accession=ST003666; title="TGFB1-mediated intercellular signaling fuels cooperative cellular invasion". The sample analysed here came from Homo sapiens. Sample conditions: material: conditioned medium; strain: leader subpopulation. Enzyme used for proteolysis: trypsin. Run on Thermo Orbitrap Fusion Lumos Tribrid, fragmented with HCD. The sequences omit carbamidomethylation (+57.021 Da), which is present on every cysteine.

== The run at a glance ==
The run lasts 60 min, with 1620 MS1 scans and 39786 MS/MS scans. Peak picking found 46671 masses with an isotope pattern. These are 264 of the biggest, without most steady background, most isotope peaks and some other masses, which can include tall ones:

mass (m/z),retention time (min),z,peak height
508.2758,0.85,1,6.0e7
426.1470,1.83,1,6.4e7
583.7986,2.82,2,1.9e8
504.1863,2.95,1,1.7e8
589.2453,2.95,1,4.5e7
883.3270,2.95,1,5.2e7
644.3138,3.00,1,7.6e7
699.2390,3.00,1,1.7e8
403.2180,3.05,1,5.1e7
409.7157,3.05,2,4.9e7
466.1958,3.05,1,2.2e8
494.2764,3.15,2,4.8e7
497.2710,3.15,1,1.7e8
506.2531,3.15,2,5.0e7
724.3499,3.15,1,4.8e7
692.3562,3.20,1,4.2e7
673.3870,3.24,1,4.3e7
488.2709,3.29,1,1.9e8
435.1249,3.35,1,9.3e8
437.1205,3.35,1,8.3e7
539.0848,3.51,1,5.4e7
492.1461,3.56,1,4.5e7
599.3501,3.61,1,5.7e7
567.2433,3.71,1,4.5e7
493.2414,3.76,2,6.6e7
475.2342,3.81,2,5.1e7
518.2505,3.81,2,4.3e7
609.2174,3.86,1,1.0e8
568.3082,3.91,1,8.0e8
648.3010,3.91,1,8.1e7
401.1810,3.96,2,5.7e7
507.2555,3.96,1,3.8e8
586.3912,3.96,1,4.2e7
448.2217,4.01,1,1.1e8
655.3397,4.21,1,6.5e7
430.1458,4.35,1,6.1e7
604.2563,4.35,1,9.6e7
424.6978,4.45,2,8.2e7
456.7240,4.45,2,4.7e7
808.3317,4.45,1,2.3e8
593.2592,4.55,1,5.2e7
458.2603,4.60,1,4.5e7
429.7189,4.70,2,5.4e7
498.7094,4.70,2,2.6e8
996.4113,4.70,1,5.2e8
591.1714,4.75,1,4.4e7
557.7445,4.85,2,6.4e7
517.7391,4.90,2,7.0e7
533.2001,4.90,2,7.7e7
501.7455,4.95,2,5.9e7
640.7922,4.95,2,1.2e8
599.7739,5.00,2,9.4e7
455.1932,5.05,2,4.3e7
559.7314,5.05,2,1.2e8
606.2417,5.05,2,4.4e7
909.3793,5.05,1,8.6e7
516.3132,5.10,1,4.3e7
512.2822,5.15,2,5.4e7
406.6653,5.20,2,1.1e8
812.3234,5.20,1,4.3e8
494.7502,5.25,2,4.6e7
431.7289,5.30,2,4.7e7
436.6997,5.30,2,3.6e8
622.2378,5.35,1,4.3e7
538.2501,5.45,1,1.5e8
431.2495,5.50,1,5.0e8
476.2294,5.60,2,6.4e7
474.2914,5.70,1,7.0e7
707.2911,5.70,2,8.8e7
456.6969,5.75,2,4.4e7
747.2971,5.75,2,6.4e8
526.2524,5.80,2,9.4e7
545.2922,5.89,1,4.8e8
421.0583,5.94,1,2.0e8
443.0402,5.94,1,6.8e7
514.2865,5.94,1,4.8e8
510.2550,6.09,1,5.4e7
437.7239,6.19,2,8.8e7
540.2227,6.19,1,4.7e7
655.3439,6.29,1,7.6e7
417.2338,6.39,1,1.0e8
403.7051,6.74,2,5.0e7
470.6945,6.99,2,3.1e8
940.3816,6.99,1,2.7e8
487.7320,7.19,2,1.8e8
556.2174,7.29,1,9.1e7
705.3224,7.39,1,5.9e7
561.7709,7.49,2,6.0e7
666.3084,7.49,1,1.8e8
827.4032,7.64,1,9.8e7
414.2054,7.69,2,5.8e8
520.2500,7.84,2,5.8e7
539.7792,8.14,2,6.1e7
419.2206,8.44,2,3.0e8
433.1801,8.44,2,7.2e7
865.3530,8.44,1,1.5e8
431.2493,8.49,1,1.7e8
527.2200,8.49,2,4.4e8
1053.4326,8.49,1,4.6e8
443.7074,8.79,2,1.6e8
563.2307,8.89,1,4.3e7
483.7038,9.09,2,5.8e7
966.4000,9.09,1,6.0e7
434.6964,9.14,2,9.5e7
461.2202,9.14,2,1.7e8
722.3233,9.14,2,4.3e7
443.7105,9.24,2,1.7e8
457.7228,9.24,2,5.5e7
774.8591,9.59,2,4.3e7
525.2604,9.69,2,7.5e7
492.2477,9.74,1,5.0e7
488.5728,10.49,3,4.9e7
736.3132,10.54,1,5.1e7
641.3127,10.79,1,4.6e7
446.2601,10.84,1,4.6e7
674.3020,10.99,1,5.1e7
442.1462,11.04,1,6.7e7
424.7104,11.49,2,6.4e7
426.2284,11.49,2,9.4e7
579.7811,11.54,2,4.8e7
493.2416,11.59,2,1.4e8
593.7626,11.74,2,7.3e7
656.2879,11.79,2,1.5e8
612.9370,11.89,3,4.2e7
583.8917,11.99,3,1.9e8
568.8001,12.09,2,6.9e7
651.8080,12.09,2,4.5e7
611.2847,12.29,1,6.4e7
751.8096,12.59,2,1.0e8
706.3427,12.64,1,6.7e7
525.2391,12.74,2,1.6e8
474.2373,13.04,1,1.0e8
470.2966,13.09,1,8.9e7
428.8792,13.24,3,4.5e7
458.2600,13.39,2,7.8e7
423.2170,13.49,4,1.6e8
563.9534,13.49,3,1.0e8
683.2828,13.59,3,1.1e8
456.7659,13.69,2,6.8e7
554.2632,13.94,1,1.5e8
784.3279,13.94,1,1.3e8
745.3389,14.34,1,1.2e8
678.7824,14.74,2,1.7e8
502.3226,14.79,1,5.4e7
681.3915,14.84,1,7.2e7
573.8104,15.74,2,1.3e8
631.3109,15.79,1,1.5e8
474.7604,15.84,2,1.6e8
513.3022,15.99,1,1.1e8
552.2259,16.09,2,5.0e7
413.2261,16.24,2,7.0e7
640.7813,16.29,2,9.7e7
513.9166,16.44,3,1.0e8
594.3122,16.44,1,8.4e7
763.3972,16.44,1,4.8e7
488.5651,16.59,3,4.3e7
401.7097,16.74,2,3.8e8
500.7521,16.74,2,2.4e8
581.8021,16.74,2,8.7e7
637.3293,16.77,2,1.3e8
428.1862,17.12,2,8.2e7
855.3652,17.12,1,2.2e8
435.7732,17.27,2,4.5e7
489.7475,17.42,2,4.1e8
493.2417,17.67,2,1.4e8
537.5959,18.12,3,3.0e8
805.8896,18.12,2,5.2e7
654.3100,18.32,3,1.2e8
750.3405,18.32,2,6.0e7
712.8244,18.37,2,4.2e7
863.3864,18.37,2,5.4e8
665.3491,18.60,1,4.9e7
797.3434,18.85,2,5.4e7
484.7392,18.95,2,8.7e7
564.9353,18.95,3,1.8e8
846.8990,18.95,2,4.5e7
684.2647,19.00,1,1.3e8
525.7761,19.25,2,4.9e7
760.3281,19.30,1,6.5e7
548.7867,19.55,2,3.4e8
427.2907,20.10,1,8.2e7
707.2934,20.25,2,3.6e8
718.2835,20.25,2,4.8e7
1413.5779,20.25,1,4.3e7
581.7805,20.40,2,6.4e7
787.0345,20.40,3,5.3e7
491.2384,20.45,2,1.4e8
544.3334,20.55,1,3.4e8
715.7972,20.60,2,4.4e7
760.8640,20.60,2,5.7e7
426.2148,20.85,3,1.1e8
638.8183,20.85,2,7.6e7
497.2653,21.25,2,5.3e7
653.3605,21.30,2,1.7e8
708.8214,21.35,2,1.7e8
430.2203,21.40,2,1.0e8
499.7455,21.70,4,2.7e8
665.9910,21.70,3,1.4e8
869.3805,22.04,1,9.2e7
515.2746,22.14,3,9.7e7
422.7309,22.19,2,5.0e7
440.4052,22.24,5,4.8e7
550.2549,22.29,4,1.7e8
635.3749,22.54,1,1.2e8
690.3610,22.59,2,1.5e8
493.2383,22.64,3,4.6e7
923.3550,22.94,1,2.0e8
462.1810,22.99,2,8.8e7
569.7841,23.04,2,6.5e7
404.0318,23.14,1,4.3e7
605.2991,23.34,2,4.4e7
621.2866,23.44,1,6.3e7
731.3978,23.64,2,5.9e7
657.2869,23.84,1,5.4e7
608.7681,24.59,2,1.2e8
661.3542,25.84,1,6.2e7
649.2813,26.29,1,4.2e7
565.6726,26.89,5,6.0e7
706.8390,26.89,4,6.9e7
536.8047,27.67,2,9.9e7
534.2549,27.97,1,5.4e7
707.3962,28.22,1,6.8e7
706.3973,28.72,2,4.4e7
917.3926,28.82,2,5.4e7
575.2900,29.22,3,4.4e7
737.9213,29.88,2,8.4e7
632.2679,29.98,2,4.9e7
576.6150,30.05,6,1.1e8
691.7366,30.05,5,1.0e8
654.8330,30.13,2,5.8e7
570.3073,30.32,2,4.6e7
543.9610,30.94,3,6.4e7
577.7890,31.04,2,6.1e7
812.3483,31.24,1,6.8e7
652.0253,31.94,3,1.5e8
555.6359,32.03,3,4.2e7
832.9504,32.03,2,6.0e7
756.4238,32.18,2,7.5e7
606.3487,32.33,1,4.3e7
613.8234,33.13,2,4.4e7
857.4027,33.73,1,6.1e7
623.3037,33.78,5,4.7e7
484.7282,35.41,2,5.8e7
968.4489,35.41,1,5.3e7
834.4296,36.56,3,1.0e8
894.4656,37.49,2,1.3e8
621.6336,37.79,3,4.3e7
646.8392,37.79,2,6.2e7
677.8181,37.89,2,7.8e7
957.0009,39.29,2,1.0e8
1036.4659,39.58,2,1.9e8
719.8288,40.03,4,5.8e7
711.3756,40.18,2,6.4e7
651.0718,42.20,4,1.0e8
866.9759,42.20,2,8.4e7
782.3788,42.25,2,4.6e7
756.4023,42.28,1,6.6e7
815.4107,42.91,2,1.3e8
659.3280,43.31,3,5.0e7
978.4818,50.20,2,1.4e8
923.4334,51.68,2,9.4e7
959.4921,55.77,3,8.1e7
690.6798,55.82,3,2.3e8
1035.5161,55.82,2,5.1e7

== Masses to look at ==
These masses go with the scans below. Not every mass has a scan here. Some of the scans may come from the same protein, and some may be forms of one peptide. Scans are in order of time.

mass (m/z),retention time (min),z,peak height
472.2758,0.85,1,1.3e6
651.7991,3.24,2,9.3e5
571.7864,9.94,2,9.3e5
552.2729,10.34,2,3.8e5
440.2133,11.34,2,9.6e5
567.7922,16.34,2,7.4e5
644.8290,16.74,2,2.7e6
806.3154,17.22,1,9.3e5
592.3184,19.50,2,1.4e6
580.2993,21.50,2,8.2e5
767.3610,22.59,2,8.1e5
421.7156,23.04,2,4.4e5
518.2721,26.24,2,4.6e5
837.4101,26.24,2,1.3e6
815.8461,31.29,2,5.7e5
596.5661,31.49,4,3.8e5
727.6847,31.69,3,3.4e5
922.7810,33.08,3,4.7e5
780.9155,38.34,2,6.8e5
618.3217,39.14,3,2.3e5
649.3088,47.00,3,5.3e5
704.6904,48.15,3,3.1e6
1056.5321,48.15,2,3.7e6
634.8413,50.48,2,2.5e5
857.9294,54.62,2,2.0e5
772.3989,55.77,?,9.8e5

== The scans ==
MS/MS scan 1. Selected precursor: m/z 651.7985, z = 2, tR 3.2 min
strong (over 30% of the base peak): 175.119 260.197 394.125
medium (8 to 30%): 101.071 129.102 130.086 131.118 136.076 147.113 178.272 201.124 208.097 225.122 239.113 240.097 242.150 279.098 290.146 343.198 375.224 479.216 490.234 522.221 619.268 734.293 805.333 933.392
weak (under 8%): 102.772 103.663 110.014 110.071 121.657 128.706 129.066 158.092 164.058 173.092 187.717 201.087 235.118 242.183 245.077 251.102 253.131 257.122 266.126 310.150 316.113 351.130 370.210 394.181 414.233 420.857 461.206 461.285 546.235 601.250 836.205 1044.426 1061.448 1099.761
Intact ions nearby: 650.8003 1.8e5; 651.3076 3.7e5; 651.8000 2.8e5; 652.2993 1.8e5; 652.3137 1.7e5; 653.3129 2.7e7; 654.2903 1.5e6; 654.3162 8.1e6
Assignment: LQQQADEAEDR
Certainty: 99%
Matched peaks:
175.12 → y1
290.15 → y2
619.27 → y5
734.29 → y6
805.33 → y7
933.39 → y8
1061.45 → y9
242.15 → b2
370.21 → b3
158.09 → y1-NH3
1044.43 → y9-NH3
522.22 → y9-H2O(2+)
225.12 → b2-NH3
316.11 → ADE internal
101.07 → imm(Q)

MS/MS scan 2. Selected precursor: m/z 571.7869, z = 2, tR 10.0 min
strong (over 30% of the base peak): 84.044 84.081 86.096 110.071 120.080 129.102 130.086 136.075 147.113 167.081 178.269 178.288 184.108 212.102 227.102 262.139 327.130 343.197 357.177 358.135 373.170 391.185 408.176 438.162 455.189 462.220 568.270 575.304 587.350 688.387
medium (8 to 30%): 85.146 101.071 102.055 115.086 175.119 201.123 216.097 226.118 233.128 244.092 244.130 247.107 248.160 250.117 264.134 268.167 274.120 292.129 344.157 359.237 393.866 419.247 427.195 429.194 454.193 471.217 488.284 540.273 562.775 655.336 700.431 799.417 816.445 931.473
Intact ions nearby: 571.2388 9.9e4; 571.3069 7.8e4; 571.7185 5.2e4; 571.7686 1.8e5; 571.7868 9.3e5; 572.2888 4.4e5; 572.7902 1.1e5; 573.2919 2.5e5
Assignment: PNDQILAEDK
Certainty: 99%
Matched peaks:
147.11 → y1
262.14 → y2
391.19 → y3
462.22 → y4
575.30 → y5
688.39 → y6
816.45 → y7
931.47 → y8
212.10 → b2
327.13 → b3
455.19 → b4
568.27 → b5
129.10 → y1-H2O
130.09 → y1-NH3
244.13 → y2-H2O
373.17 → y3-H2O
799.42 → y7-NH3
438.16 → b4-NH3
184.11 → a2
427.20 → a4
216.10 → DQ-CO internal
244.09 → DQ internal
357.18 → DQI internal
358.14 → NDQ internal
471.22 → NDQI internal
84.04 → imm(E-H2O)
84.08 → imm(K-NH3)
86.10 → imm(L/I)
101.07 → imm(Q)
102.06 → imm(E)

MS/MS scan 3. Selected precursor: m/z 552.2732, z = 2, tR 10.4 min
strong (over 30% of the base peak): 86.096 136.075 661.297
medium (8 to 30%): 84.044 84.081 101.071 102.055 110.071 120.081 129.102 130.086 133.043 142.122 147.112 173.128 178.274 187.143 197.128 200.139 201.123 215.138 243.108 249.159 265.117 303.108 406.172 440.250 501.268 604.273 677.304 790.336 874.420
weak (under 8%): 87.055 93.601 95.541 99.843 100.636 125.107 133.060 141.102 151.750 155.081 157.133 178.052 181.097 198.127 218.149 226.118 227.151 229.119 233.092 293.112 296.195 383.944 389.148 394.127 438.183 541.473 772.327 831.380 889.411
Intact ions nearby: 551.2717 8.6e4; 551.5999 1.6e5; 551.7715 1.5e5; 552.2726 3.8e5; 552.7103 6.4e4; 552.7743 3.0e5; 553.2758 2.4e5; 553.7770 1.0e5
Assignment: LTVEGPCEAK
Certainty: 99%
Matched peaks:
147.11 → y1
218.15 → y2
604.27 → y5
661.30 → y6
790.34 → y7
889.41 → y8
215.14 → b2
129.10 → y1-H2O
130.09 → y1-NH3
200.14 → y2-H2O
201.12 → y2-NH3
772.33 → y7-H2O
197.13 → b2-H2O
296.20 → b3-H2O
187.14 → a2
84.04 → imm(E-H2O)
84.08 → imm(K-NH3)
86.10 → imm(L/I)
102.06 → imm(E)
133.04 → imm(C(cam))

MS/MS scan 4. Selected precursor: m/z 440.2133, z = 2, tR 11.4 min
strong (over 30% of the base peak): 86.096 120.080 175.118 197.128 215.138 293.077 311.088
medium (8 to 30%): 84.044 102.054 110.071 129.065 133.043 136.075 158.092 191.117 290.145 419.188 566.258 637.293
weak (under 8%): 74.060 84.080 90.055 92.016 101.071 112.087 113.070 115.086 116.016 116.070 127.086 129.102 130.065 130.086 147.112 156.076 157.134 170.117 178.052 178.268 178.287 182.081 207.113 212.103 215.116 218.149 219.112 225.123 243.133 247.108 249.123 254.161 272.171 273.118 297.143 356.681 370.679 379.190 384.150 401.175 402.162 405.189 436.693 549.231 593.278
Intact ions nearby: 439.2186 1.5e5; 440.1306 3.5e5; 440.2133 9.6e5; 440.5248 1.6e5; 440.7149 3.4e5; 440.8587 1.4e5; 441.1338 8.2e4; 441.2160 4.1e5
Assignment: EIAFEDR
Certainty: 99%
Matched peaks:
175.12 → y1
290.15 → y2
419.19 → y3
566.26 → y4
637.29 → y5
243.13 → b2
158.09 → y1-NH3
273.12 → y2-NH3
401.18 → y3-H2O
402.16 → y3-NH3
549.23 → y4-NH3
225.12 → b2-H2O
102.05 → a1
215.14 → a2
191.12 → AF-CO internal
219.11 → AF internal
84.04 → imm(E-H2O)
86.10 → imm(L/I)
112.09 → imm(R-NH3)
120.08 → imm(F)

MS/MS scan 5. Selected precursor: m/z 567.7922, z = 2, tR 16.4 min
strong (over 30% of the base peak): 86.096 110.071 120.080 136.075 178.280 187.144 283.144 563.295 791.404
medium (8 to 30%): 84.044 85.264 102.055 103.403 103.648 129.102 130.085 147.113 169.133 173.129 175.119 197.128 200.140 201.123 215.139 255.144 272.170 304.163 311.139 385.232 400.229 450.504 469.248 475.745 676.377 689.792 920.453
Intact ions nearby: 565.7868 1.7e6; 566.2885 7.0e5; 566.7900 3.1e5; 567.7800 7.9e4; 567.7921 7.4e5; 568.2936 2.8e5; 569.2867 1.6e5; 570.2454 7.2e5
Assignment: LTEDIYQPR
Certainty: 99%
Matched peaks:
175.12 → y1
272.17 → y2
400.23 → y3
563.30 → y4
676.38 → y5
791.40 → y6
920.45 → y7
215.14 → b2
255.14 → y2-NH3
197.13 → b2-H2O
187.14 → a2
84.04 → imm(E-H2O)
86.10 → imm(L/I)
102.06 → imm(E)
136.08 → imm(Y)

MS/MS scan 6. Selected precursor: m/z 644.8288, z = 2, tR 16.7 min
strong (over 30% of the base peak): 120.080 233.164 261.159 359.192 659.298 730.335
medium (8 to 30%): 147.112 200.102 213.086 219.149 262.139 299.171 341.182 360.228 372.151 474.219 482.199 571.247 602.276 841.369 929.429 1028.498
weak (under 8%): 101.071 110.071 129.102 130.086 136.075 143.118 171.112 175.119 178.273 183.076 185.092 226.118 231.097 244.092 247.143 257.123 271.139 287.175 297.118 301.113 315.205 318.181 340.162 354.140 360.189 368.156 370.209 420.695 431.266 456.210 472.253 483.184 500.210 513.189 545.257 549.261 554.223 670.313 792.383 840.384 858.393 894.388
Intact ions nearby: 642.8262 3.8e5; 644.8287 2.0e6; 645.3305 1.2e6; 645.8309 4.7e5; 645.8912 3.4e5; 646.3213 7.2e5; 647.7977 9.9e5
Assignment: LFVAQAGGADPDK
Certainty: 99%
Matched peaks:
147.11 → y1
262.14 → y2
359.19 → y3
474.22 → y4
545.26 → y5
602.28 → y6
659.30 → y7
730.34 → y8
858.39 → y9
929.43 → y10
1028.50 → y11
261.16 → b2
360.23 → b3
431.27 → b4
129.10 → y1-H2O
130.09 → y1-NH3
341.18 → y3-H2O
456.21 → y4-H2O
840.38 → y9-H2O
841.37 → y9-NH3
420.70 → y9-H2O(2+)
233.16 → a2
143.12 → VA-CO internal
171.11 → VA internal
185.09 → DP-CO internal
200.10 → AQ internal
213.09 → DP internal
219.15 → FV-CO internal
244.09 → GAD internal
247.14 → FV internal
257.12 → QAG internal
271.14 → AQA internal
299.17 → VAQ internal
301.11 → GGAD internal
318.18 → FVA internal
370.21 → VAQA internal
101.07 → imm(Q)
120.08 → imm(F)

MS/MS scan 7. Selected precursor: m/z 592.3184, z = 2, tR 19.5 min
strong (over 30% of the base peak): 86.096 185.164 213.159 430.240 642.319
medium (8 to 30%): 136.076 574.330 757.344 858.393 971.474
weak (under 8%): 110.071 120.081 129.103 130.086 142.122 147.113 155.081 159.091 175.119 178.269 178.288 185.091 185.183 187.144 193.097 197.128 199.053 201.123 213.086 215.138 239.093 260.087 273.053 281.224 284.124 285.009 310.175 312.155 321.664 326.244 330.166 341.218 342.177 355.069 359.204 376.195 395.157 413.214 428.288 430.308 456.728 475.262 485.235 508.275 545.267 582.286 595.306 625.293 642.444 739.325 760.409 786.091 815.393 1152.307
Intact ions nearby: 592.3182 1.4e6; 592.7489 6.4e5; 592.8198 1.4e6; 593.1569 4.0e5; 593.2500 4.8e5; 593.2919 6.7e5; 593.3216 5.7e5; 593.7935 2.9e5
Assignment: LVLTDPDAPSR
Certainty: 99%
Matched peaks:
175.12 → y1
359.20 → y3
430.24 → y4
545.27 → y5
642.32 → y6
321.66 → y6(2+)
757.34 → y7
858.39 → y8
971.47 → y9
213.16 → b2
326.24 → b3
342.18 → y3-NH3
413.21 → y4-NH3
625.29 → y6-NH3
185.16 → a2
185.09 → PS internal
187.14 → LT-CO internal
197.13 → LT-H2O internal
213.09 → DP internal
215.14 → LT internal
284.12 → PDA internal
312.16 → LTD-H2O internal
330.17 → LTD internal
86.10 → imm(L/I)

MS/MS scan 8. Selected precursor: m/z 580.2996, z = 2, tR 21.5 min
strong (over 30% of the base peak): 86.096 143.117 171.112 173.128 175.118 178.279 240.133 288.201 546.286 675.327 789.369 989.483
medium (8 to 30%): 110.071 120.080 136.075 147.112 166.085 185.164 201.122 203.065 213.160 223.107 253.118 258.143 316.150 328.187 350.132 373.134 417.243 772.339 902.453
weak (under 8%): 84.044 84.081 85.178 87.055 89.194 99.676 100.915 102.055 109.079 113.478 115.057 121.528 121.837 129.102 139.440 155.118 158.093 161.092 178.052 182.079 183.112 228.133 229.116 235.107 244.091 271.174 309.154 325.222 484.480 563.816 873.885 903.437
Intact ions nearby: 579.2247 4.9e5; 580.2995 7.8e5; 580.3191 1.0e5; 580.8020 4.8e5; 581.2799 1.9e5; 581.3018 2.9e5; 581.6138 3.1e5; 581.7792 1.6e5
Assignment: GLSLNEEEIR
Certainty: 99%
Matched peaks:
175.12 → y1
288.20 → y2
417.24 → y3
546.29 → y4
675.33 → y5
789.37 → y6
902.45 → y7
989.48 → y8
171.11 → b2
258.14 → b3
158.09 → y1-NH3
271.17 → y2-NH3
772.34 → y6-NH3
240.13 → b3-H2O
143.12 → a2
173.13 → LS-CO internal
183.11 → LS-H2O internal
201.12 → LS internal
228.13 → LN internal
244.09 → NE internal
373.13 → NEE internal
84.04 → imm(E-H2O)
86.10 → imm(L/I)
87.06 → imm(N)
102.06 → imm(E)

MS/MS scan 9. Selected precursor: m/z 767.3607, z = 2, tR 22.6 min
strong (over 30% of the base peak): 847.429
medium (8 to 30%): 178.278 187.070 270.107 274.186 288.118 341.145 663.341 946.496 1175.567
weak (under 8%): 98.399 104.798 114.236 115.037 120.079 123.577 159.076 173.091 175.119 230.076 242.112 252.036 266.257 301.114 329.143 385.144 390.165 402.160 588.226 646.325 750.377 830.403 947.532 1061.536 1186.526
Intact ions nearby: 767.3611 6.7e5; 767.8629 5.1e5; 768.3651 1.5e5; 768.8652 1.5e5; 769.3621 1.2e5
Assignment: DATANDVPSPYEVR
Certainty: 99%
Matched peaks:
175.12 → y1
274.19 → y2
663.34 → y5
750.38 → y6
847.43 → y7
946.50 → y8
1061.54 → y9
1175.57 → y10
187.07 → b2
288.12 → b3
588.23 → b6
646.33 → y5-NH3
830.40 → y7-NH3
270.11 → b3-H2O
341.15 → b4-H2O
159.08 → a2
173.09 → AT internal
230.08 → ND internal
301.11 → AND internal
329.14 → NDV internal
390.17 → PYE internal
402.16 → TAND internal

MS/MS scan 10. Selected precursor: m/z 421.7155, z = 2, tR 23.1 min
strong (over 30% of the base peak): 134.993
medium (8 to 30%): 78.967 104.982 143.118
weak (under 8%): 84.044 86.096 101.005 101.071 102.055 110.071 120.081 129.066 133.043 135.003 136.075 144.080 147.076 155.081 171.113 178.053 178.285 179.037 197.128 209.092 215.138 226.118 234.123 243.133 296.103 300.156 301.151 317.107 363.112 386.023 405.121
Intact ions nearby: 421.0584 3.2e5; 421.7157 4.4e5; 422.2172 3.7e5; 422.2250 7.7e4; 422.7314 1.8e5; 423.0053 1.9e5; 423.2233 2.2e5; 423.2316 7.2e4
Assignment: GLELEPGAG
Certainty: 45%
Matched peaks:
147.08 → y2
301.15 → y4
171.11 → b2
300.16 → b3
129.07 → y2-H2O
143.12 → a2
84.04 → imm(E-H2O)
86.10 → imm(L/I)
102.06 → imm(E)

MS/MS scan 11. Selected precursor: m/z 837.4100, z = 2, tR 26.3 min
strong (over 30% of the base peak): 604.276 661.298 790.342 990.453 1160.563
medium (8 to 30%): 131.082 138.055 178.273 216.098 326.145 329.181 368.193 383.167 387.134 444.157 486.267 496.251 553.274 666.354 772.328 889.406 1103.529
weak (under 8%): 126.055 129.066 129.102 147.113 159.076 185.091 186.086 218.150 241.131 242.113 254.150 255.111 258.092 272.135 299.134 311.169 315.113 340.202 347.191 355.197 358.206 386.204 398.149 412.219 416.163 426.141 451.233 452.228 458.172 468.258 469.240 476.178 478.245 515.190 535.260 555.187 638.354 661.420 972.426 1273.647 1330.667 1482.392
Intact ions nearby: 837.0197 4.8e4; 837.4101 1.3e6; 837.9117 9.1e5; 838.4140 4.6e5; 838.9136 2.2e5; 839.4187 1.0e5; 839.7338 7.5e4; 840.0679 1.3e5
Compared with scan 3, the neutral mass is about 570.27 Da heavier. Shared peaks include that scan's y1, y2, y5, y6, y7 and y8.
Assignment: GAGTGGLGLTVEGPCEAK
Certainty: 99%
Matched peaks:
147.11 → y1
218.15 → y2
347.19 → y3
604.28 → y5
661.30 → y6
790.34 → y7
889.41 → y8
990.45 → y9
1103.53 → y10
1160.56 → y11
1273.65 → y12
1330.67 → y13
129.07 → b2
186.09 → b3
129.10 → y1-H2O
329.18 → y3-H2O
772.33 → y7-H2O
326.15 → b5-H2O
383.17 → b6-H2O
496.25 → b7-H2O
553.27 → b8-H2O
666.35 → b9-H2O
131.08 → GT-CO internal
159.08 → GT internal
216.10 → GTG internal
258.09 → PC internal
315.11 → GPC internal
387.13 → PCE internal
444.16 → EGPC internal
458.17 → PCEA internal

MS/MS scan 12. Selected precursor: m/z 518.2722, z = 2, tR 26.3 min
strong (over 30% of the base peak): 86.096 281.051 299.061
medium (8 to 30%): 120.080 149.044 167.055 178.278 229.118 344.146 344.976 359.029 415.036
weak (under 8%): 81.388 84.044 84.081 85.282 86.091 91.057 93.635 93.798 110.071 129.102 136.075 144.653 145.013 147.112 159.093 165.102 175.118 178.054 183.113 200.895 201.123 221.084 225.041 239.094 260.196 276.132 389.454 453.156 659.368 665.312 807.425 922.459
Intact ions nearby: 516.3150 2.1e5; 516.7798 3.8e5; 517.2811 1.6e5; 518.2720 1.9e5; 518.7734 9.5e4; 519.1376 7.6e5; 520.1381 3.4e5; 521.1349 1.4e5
Assignment: LDDMISTLK
Certainty: 70%
Matched peaks:
147.11 → y1
260.20 → y2
807.43 → y7
922.46 → y8
229.12 → b2
344.15 → b3
129.10 → y1-H2O
201.12 → a2
84.08 → imm(K-NH3)
86.10 → imm(L/I)

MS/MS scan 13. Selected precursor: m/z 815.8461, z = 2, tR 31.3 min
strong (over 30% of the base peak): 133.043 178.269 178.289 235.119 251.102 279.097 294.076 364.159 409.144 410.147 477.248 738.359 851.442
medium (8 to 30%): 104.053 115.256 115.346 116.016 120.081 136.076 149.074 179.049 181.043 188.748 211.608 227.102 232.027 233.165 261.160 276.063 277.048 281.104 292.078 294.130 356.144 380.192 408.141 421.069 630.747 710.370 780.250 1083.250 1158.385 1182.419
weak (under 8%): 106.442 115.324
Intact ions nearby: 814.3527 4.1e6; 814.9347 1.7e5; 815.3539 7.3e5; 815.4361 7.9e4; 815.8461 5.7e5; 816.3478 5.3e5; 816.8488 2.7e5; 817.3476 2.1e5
Assignment: IFNPHEIPEEMCD
Certainty: 70%
Matched peaks:
294.08 → y2
780.25 → y6
261.16 → b2
738.36 → b6
851.44 → b7
276.06 → y2-H2O
233.17 → a2
356.14 → PEE internal
364.16 → PHE internal
380.19 → HEI internal
477.25 → PHEI internal
104.05 → imm(M)
120.08 → imm(F)
133.04 → imm(C(cam))

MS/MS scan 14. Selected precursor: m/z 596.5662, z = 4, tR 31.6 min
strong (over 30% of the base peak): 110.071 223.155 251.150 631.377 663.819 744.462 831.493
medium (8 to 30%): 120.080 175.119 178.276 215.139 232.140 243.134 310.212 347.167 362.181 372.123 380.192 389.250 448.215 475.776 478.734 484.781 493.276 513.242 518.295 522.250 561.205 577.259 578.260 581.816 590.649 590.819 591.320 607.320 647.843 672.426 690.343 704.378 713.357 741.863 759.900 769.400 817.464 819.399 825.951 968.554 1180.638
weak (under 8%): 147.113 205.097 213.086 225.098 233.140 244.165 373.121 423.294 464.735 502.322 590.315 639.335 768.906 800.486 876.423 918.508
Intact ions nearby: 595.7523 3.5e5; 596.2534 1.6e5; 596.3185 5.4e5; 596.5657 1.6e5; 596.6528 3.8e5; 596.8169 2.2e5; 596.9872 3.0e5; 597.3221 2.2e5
Assignment: VSRPEELREDDVGTGAGLLEIK
Certainty: 85%
Matched peaks:
147.11 → y1
502.32 → y4
672.43 → y6
800.49 → y8
663.82 → b11(2+)
713.36 → b12(2+)
741.86 → b13(2+)
876.42 → b17-NH3(2+)

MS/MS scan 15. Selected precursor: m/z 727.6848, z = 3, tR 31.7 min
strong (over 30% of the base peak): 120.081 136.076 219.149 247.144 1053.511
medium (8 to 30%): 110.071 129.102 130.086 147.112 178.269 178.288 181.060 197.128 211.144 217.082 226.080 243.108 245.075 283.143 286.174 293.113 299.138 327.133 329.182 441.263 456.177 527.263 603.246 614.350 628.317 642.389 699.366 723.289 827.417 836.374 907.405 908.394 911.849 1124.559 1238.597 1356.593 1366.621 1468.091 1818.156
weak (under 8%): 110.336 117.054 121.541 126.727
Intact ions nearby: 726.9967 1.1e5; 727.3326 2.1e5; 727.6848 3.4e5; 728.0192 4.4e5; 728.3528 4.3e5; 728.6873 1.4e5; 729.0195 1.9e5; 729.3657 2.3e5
Assignment: VFYYEIQNAPEQACHLAK
Certainty: 90%
Matched peaks:
147.11 → y1
628.32 → y5
699.37 → y6
827.42 → y7
1053.51 → y9
527.26 → y9(2+)
1124.56 → y10
1238.60 → y11
247.14 → b2
129.10 → y1-H2O
130.09 → y1-NH3
219.15 → a2
243.11 → QN internal
293.11 → YE internal
299.14 → YY-CO internal
327.13 → YY internal
456.18 → YYE internal
603.25 → FYYE internal
723.29 → PEQACH internal
110.07 → imm(H)
120.08 → imm(F)
136.08 → imm(Y)

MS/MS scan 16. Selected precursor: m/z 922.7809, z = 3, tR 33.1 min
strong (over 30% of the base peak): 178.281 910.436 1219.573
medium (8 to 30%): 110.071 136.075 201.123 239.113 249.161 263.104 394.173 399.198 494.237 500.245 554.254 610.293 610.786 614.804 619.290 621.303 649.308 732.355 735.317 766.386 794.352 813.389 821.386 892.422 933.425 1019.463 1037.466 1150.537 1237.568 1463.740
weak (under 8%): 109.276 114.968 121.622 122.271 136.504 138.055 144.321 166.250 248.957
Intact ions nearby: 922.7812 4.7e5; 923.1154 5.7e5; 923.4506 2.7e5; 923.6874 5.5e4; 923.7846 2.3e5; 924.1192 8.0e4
Assignment: LSGVQDGHQDISLLYTEPGAGQTHTAA
Certainty: 90%
Matched peaks:
399.20 → y4
500.25 → y5
813.39 → y9
910.44 → y10
201.12 → b2
1037.47 → b10
1150.54 → b11
1237.57 → b12
619.29 → b12(2+)
1463.74 → b14
610.29 → y6-H2O
892.42 → y10-H2O
1019.46 → b10-H2O
1219.57 → b12-H2O
610.79 → b12-NH3(2+)
239.11 → TH internal
494.24 → HQDI internal
110.07 → imm(H)
136.08 → imm(Y)

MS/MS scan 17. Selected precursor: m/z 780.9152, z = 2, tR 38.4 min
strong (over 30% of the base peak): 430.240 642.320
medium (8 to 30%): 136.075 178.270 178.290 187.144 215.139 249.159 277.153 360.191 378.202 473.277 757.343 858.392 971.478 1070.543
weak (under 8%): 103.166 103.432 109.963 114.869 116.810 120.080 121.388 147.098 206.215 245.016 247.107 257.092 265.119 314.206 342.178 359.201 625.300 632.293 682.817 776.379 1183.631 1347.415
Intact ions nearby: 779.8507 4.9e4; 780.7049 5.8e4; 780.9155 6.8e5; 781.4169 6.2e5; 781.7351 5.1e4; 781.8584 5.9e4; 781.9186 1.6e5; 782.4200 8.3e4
Compared with scan 7, the neutral mass is about 377.19 Da heavier. Shared peaks include scan 7's y3, y4, y6, y7, y8 and y9.
Assignment: LYTLVLTDPDAPSR
Certainty: 99%
Matched peaks:
359.20 → y3
430.24 → y4
642.32 → y6
757.34 → y7
858.39 → y8
971.48 → y9
1070.54 → y10
1183.63 → y11
277.15 → b2
378.20 → b3
342.18 → y3-NH3
360.19 → b3-H2O
473.28 → b4-H2O
249.16 → a2
187.14 → TL-CO internal
215.14 → TL internal
247.11 → YT-H2O internal
265.12 → YT internal
314.21 → TLV internal
136.08 → imm(Y)

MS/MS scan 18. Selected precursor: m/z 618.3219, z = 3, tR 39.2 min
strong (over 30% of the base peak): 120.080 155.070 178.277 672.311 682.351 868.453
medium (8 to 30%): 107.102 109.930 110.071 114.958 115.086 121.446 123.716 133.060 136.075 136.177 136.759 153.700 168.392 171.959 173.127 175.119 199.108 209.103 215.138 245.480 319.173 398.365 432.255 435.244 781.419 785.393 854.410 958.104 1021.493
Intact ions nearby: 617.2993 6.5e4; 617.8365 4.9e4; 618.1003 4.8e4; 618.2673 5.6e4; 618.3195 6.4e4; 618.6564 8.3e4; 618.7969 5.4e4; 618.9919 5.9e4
Assignment: AHTSFQISLSVSYIGSR
Certainty: 99%
Matched peaks:
175.12 → y1
319.17 → y3
432.26 → y4
682.35 → y6
781.42 → y7
868.45 → y8
209.10 → b2
672.31 → b6
785.39 → b7
854.41 → b8-H2O
110.07 → imm(H)
120.08 → imm(F)
136.08 → imm(Y)

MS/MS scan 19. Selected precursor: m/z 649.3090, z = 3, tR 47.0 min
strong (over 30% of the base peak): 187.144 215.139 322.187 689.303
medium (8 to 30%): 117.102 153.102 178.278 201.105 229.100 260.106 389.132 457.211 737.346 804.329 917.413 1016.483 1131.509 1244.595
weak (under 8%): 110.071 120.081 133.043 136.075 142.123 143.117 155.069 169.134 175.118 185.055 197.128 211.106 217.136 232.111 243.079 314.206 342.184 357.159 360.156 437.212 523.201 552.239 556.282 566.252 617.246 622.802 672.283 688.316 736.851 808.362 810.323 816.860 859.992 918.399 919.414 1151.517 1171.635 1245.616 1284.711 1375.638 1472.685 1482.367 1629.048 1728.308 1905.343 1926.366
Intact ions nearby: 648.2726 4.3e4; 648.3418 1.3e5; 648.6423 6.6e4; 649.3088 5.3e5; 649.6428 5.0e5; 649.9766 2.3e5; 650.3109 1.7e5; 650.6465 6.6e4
Assignment: TIVCPMIDVIDHDDFR
Certainty: 99%
Matched peaks:
175.12 → y1
322.19 → y2
437.21 → y3
552.24 → y4
689.30 → y5
804.33 → y6
917.41 → y7
1016.48 → y8
1131.51 → y9
566.25 → y9(2+)
1244.60 → y10
622.80 → y10(2+)
1375.64 → y11
688.32 → y11(2+)
1472.69 → y12
736.85 → y12(2+)
816.86 → y13(2+)
215.14 → b2
314.21 → b3
672.28 → y5-NH3
808.36 → y13-NH3(2+)
197.13 → b2-H2O
187.14 → a2
201.11 → PM-CO internal
229.10 → PM internal
232.11 → VC-CO internal
260.11 → VC internal
342.18 → PMI internal
357.16 → VCP internal
389.13 → CPM internal
457.21 → PMID internal
556.28 → PMIDV internal
110.07 → imm(H)
120.08 → imm(F)
133.04 → imm(C(cam))
737.35 → y12(2+) M+1

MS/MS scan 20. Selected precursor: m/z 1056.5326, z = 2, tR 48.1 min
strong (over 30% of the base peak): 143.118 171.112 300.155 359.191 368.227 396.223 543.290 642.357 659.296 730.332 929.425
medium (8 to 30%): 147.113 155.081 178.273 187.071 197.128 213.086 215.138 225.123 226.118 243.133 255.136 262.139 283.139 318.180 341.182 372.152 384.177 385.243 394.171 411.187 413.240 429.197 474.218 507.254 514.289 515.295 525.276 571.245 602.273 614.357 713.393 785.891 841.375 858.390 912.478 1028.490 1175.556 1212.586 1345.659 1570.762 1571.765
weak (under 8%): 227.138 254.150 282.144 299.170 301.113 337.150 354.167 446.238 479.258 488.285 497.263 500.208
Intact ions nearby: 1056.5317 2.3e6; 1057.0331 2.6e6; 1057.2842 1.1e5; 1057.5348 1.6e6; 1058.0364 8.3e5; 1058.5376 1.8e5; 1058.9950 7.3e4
Relative to scan 6, this peptide measures about 823.41 Da heavier. Shared peaks include scan 6's y3, y4, y6, y7, y8, y9, y10 and y11.
Assignment: GLELEPGAGLFVAQAGGADPDK
Certainty: 99%
Matched peaks:
147.11 → y1
262.14 → y2
359.19 → y3
474.22 → y4
602.27 → y6
659.30 → y7
730.33 → y8
858.39 → y9
929.43 → y10
1028.49 → y11
1175.56 → y12
1345.66 → y14
1570.76 → y17
785.89 → y17(2+)
171.11 → b2
300.16 → b3
413.24 → b4
341.18 → y3-H2O
841.38 → y9-NH3
282.14 → b3-H2O
143.12 → a2
385.24 → a4
155.08 → PG internal
187.07 → AD internal
213.09 → DP internal
215.14 → LE-CO internal
225.12 → LE-H2O internal
226.12 → PGA internal
243.13 → LE internal
283.14 → PGAG internal
299.17 → VAQ internal
301.11 → GGAD internal
318.18 → GLF internal
396.22 → PGAGL internal
446.24 → FVAQ internal
543.29 → PGAGLF internal
1571.77 → y17 M+1

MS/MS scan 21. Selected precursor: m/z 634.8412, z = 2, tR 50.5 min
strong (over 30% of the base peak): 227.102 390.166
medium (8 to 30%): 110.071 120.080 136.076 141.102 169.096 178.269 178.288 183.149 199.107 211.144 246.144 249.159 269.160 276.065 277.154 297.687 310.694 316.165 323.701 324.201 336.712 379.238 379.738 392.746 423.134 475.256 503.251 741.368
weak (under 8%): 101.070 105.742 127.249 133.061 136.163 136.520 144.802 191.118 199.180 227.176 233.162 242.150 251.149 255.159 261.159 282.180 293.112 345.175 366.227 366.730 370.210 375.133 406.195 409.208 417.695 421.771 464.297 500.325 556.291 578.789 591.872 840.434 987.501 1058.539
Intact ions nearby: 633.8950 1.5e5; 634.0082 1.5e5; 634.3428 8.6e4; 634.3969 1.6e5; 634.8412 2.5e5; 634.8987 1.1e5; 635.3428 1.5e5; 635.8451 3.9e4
Assignment: LPAFVGQWTHL
Certainty: 95%
Matched peaks:
269.16 → y2
370.21 → y3
556.29 → y4
741.37 → y6
840.43 → y7
987.50 → y8
1058.54 → y9
211.14 → b2
282.18 → b3
251.15 → y2-H2O
183.15 → a2
101.07 → imm(Q)
110.07 → imm(H)
120.08 → imm(F)

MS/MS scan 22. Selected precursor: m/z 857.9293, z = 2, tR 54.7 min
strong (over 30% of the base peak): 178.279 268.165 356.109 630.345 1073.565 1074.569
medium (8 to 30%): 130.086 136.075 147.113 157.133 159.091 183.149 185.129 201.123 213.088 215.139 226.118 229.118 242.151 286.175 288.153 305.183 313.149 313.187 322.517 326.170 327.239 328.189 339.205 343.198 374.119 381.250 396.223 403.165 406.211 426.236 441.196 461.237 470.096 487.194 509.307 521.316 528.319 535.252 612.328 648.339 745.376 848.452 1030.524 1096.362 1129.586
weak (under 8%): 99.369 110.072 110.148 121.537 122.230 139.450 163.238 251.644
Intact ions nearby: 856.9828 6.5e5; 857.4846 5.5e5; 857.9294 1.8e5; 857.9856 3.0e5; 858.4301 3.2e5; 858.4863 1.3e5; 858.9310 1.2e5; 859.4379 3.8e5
Assignment: EEDLVVWVDPLDGTK
Certainty: 99%
Matched peaks:
147.11 → y1
305.18 → y3
630.35 → y6
745.38 → y7
1030.52 → y9
1129.59 → y10
374.12 → b3
130.09 → y1-NH3
288.15 → y3-NH3
612.33 → y6-H2O
356.11 → b3-H2O
326.17 → DPL internal
328.19 → DLV internal
441.20 → DPLD internal
159.09 → imm(W)
Further peaks fit a co-eluting peptide: AITIAGIPQSIIECVK, charge 2, m/z 856.98; its peaks: b2 185.13, b3 286.18, y3 406.21, y4 535.25, y5 648.34, y7 848.45, y9 1073.57

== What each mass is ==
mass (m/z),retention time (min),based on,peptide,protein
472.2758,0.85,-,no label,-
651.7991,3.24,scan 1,LQQQADEAEDR,TPM4
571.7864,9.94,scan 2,PNDQILAEDK,ADK
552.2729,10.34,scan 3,LTVEGPCEAK,FLNC (or a close relative)
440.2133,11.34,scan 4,EIAFEDR,FLNC
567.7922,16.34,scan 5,LTEDIYQPR,"A2M of Bos taurus, a contaminant"
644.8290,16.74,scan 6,LFVAQAGGADPDK,COL18A1
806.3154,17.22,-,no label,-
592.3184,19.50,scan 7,LVLTDPDAPSR,PEBP1
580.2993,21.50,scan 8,GLSLNEEEIR,SDCBP
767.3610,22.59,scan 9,DATANDVPSPYEVR,PDIA3
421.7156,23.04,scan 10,GLELEPGAG (only a guess),"COL18A1, if the peptide is right"
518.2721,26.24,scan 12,LDDMISTLK (uncertain),"CCT3, if the peptide is right"
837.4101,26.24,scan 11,GAGTGGLGLTVEGPCEAK,FLNC (or a close relative)
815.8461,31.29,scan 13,IFNPHEIPEEMCD (uncertain),"XPO1, if the peptide is right"
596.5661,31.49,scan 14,VSRPEELREDDVGTGAGLLEIK,CCT3
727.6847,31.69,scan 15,VFYYEIQNAPEQACHLAK,YWHAG
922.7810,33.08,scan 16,LSGVQDGHQDISLLYTEPGAGQTHTAA,COL18A1
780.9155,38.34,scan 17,LYTLVLTDPDAPSR,PEBP1
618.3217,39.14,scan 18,AHTSFQISLSVSYIGSR,"A2M of Bos taurus, a contaminant"
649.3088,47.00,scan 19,TIVCPMIDVIDHDDFR,GALNT10
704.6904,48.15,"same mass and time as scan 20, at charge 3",GLELEPGAGLFVAQAGGADPDK,COL18A1
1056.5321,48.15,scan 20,GLELEPGAGLFVAQAGGADPDK,COL18A1
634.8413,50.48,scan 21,LPAFVGQWTHL,COL18A1
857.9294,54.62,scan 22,EEDLVVWVDPLDGTK,BPNT1
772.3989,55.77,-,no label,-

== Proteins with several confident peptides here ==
- Scans 3, 4 and 11: 3 peptides of Filamin-C (FLNC, Q14315). These scans cover residues 1089-1106 and 2358-2364 of its 2725 residues. 2 of the peptides could also come from a close relative.
- Scans 5 and 18: 2 peptides of Alpha-2-macroglobulin (A2M, Q7SIH1, Bos taurus), a common contaminant. These scans cover residues 1229-1237 and 1394-1410 of its 1510 residues.
- Scans 6, 16, 20 and 21: 4 peptides of Collagen alpha-1(XVIII) chain (COL18A1, P39060). These scans cover residues 540-566, 570-580 and 609-630 of its 1754 residues. Scan 10 may belong here too.
- Scans 7 and 17: 2 peptides of Phosphatidylethanolamine-binding protein 1 (PEBP1, P30086). These scans cover residues 63-76 of its 187 residues.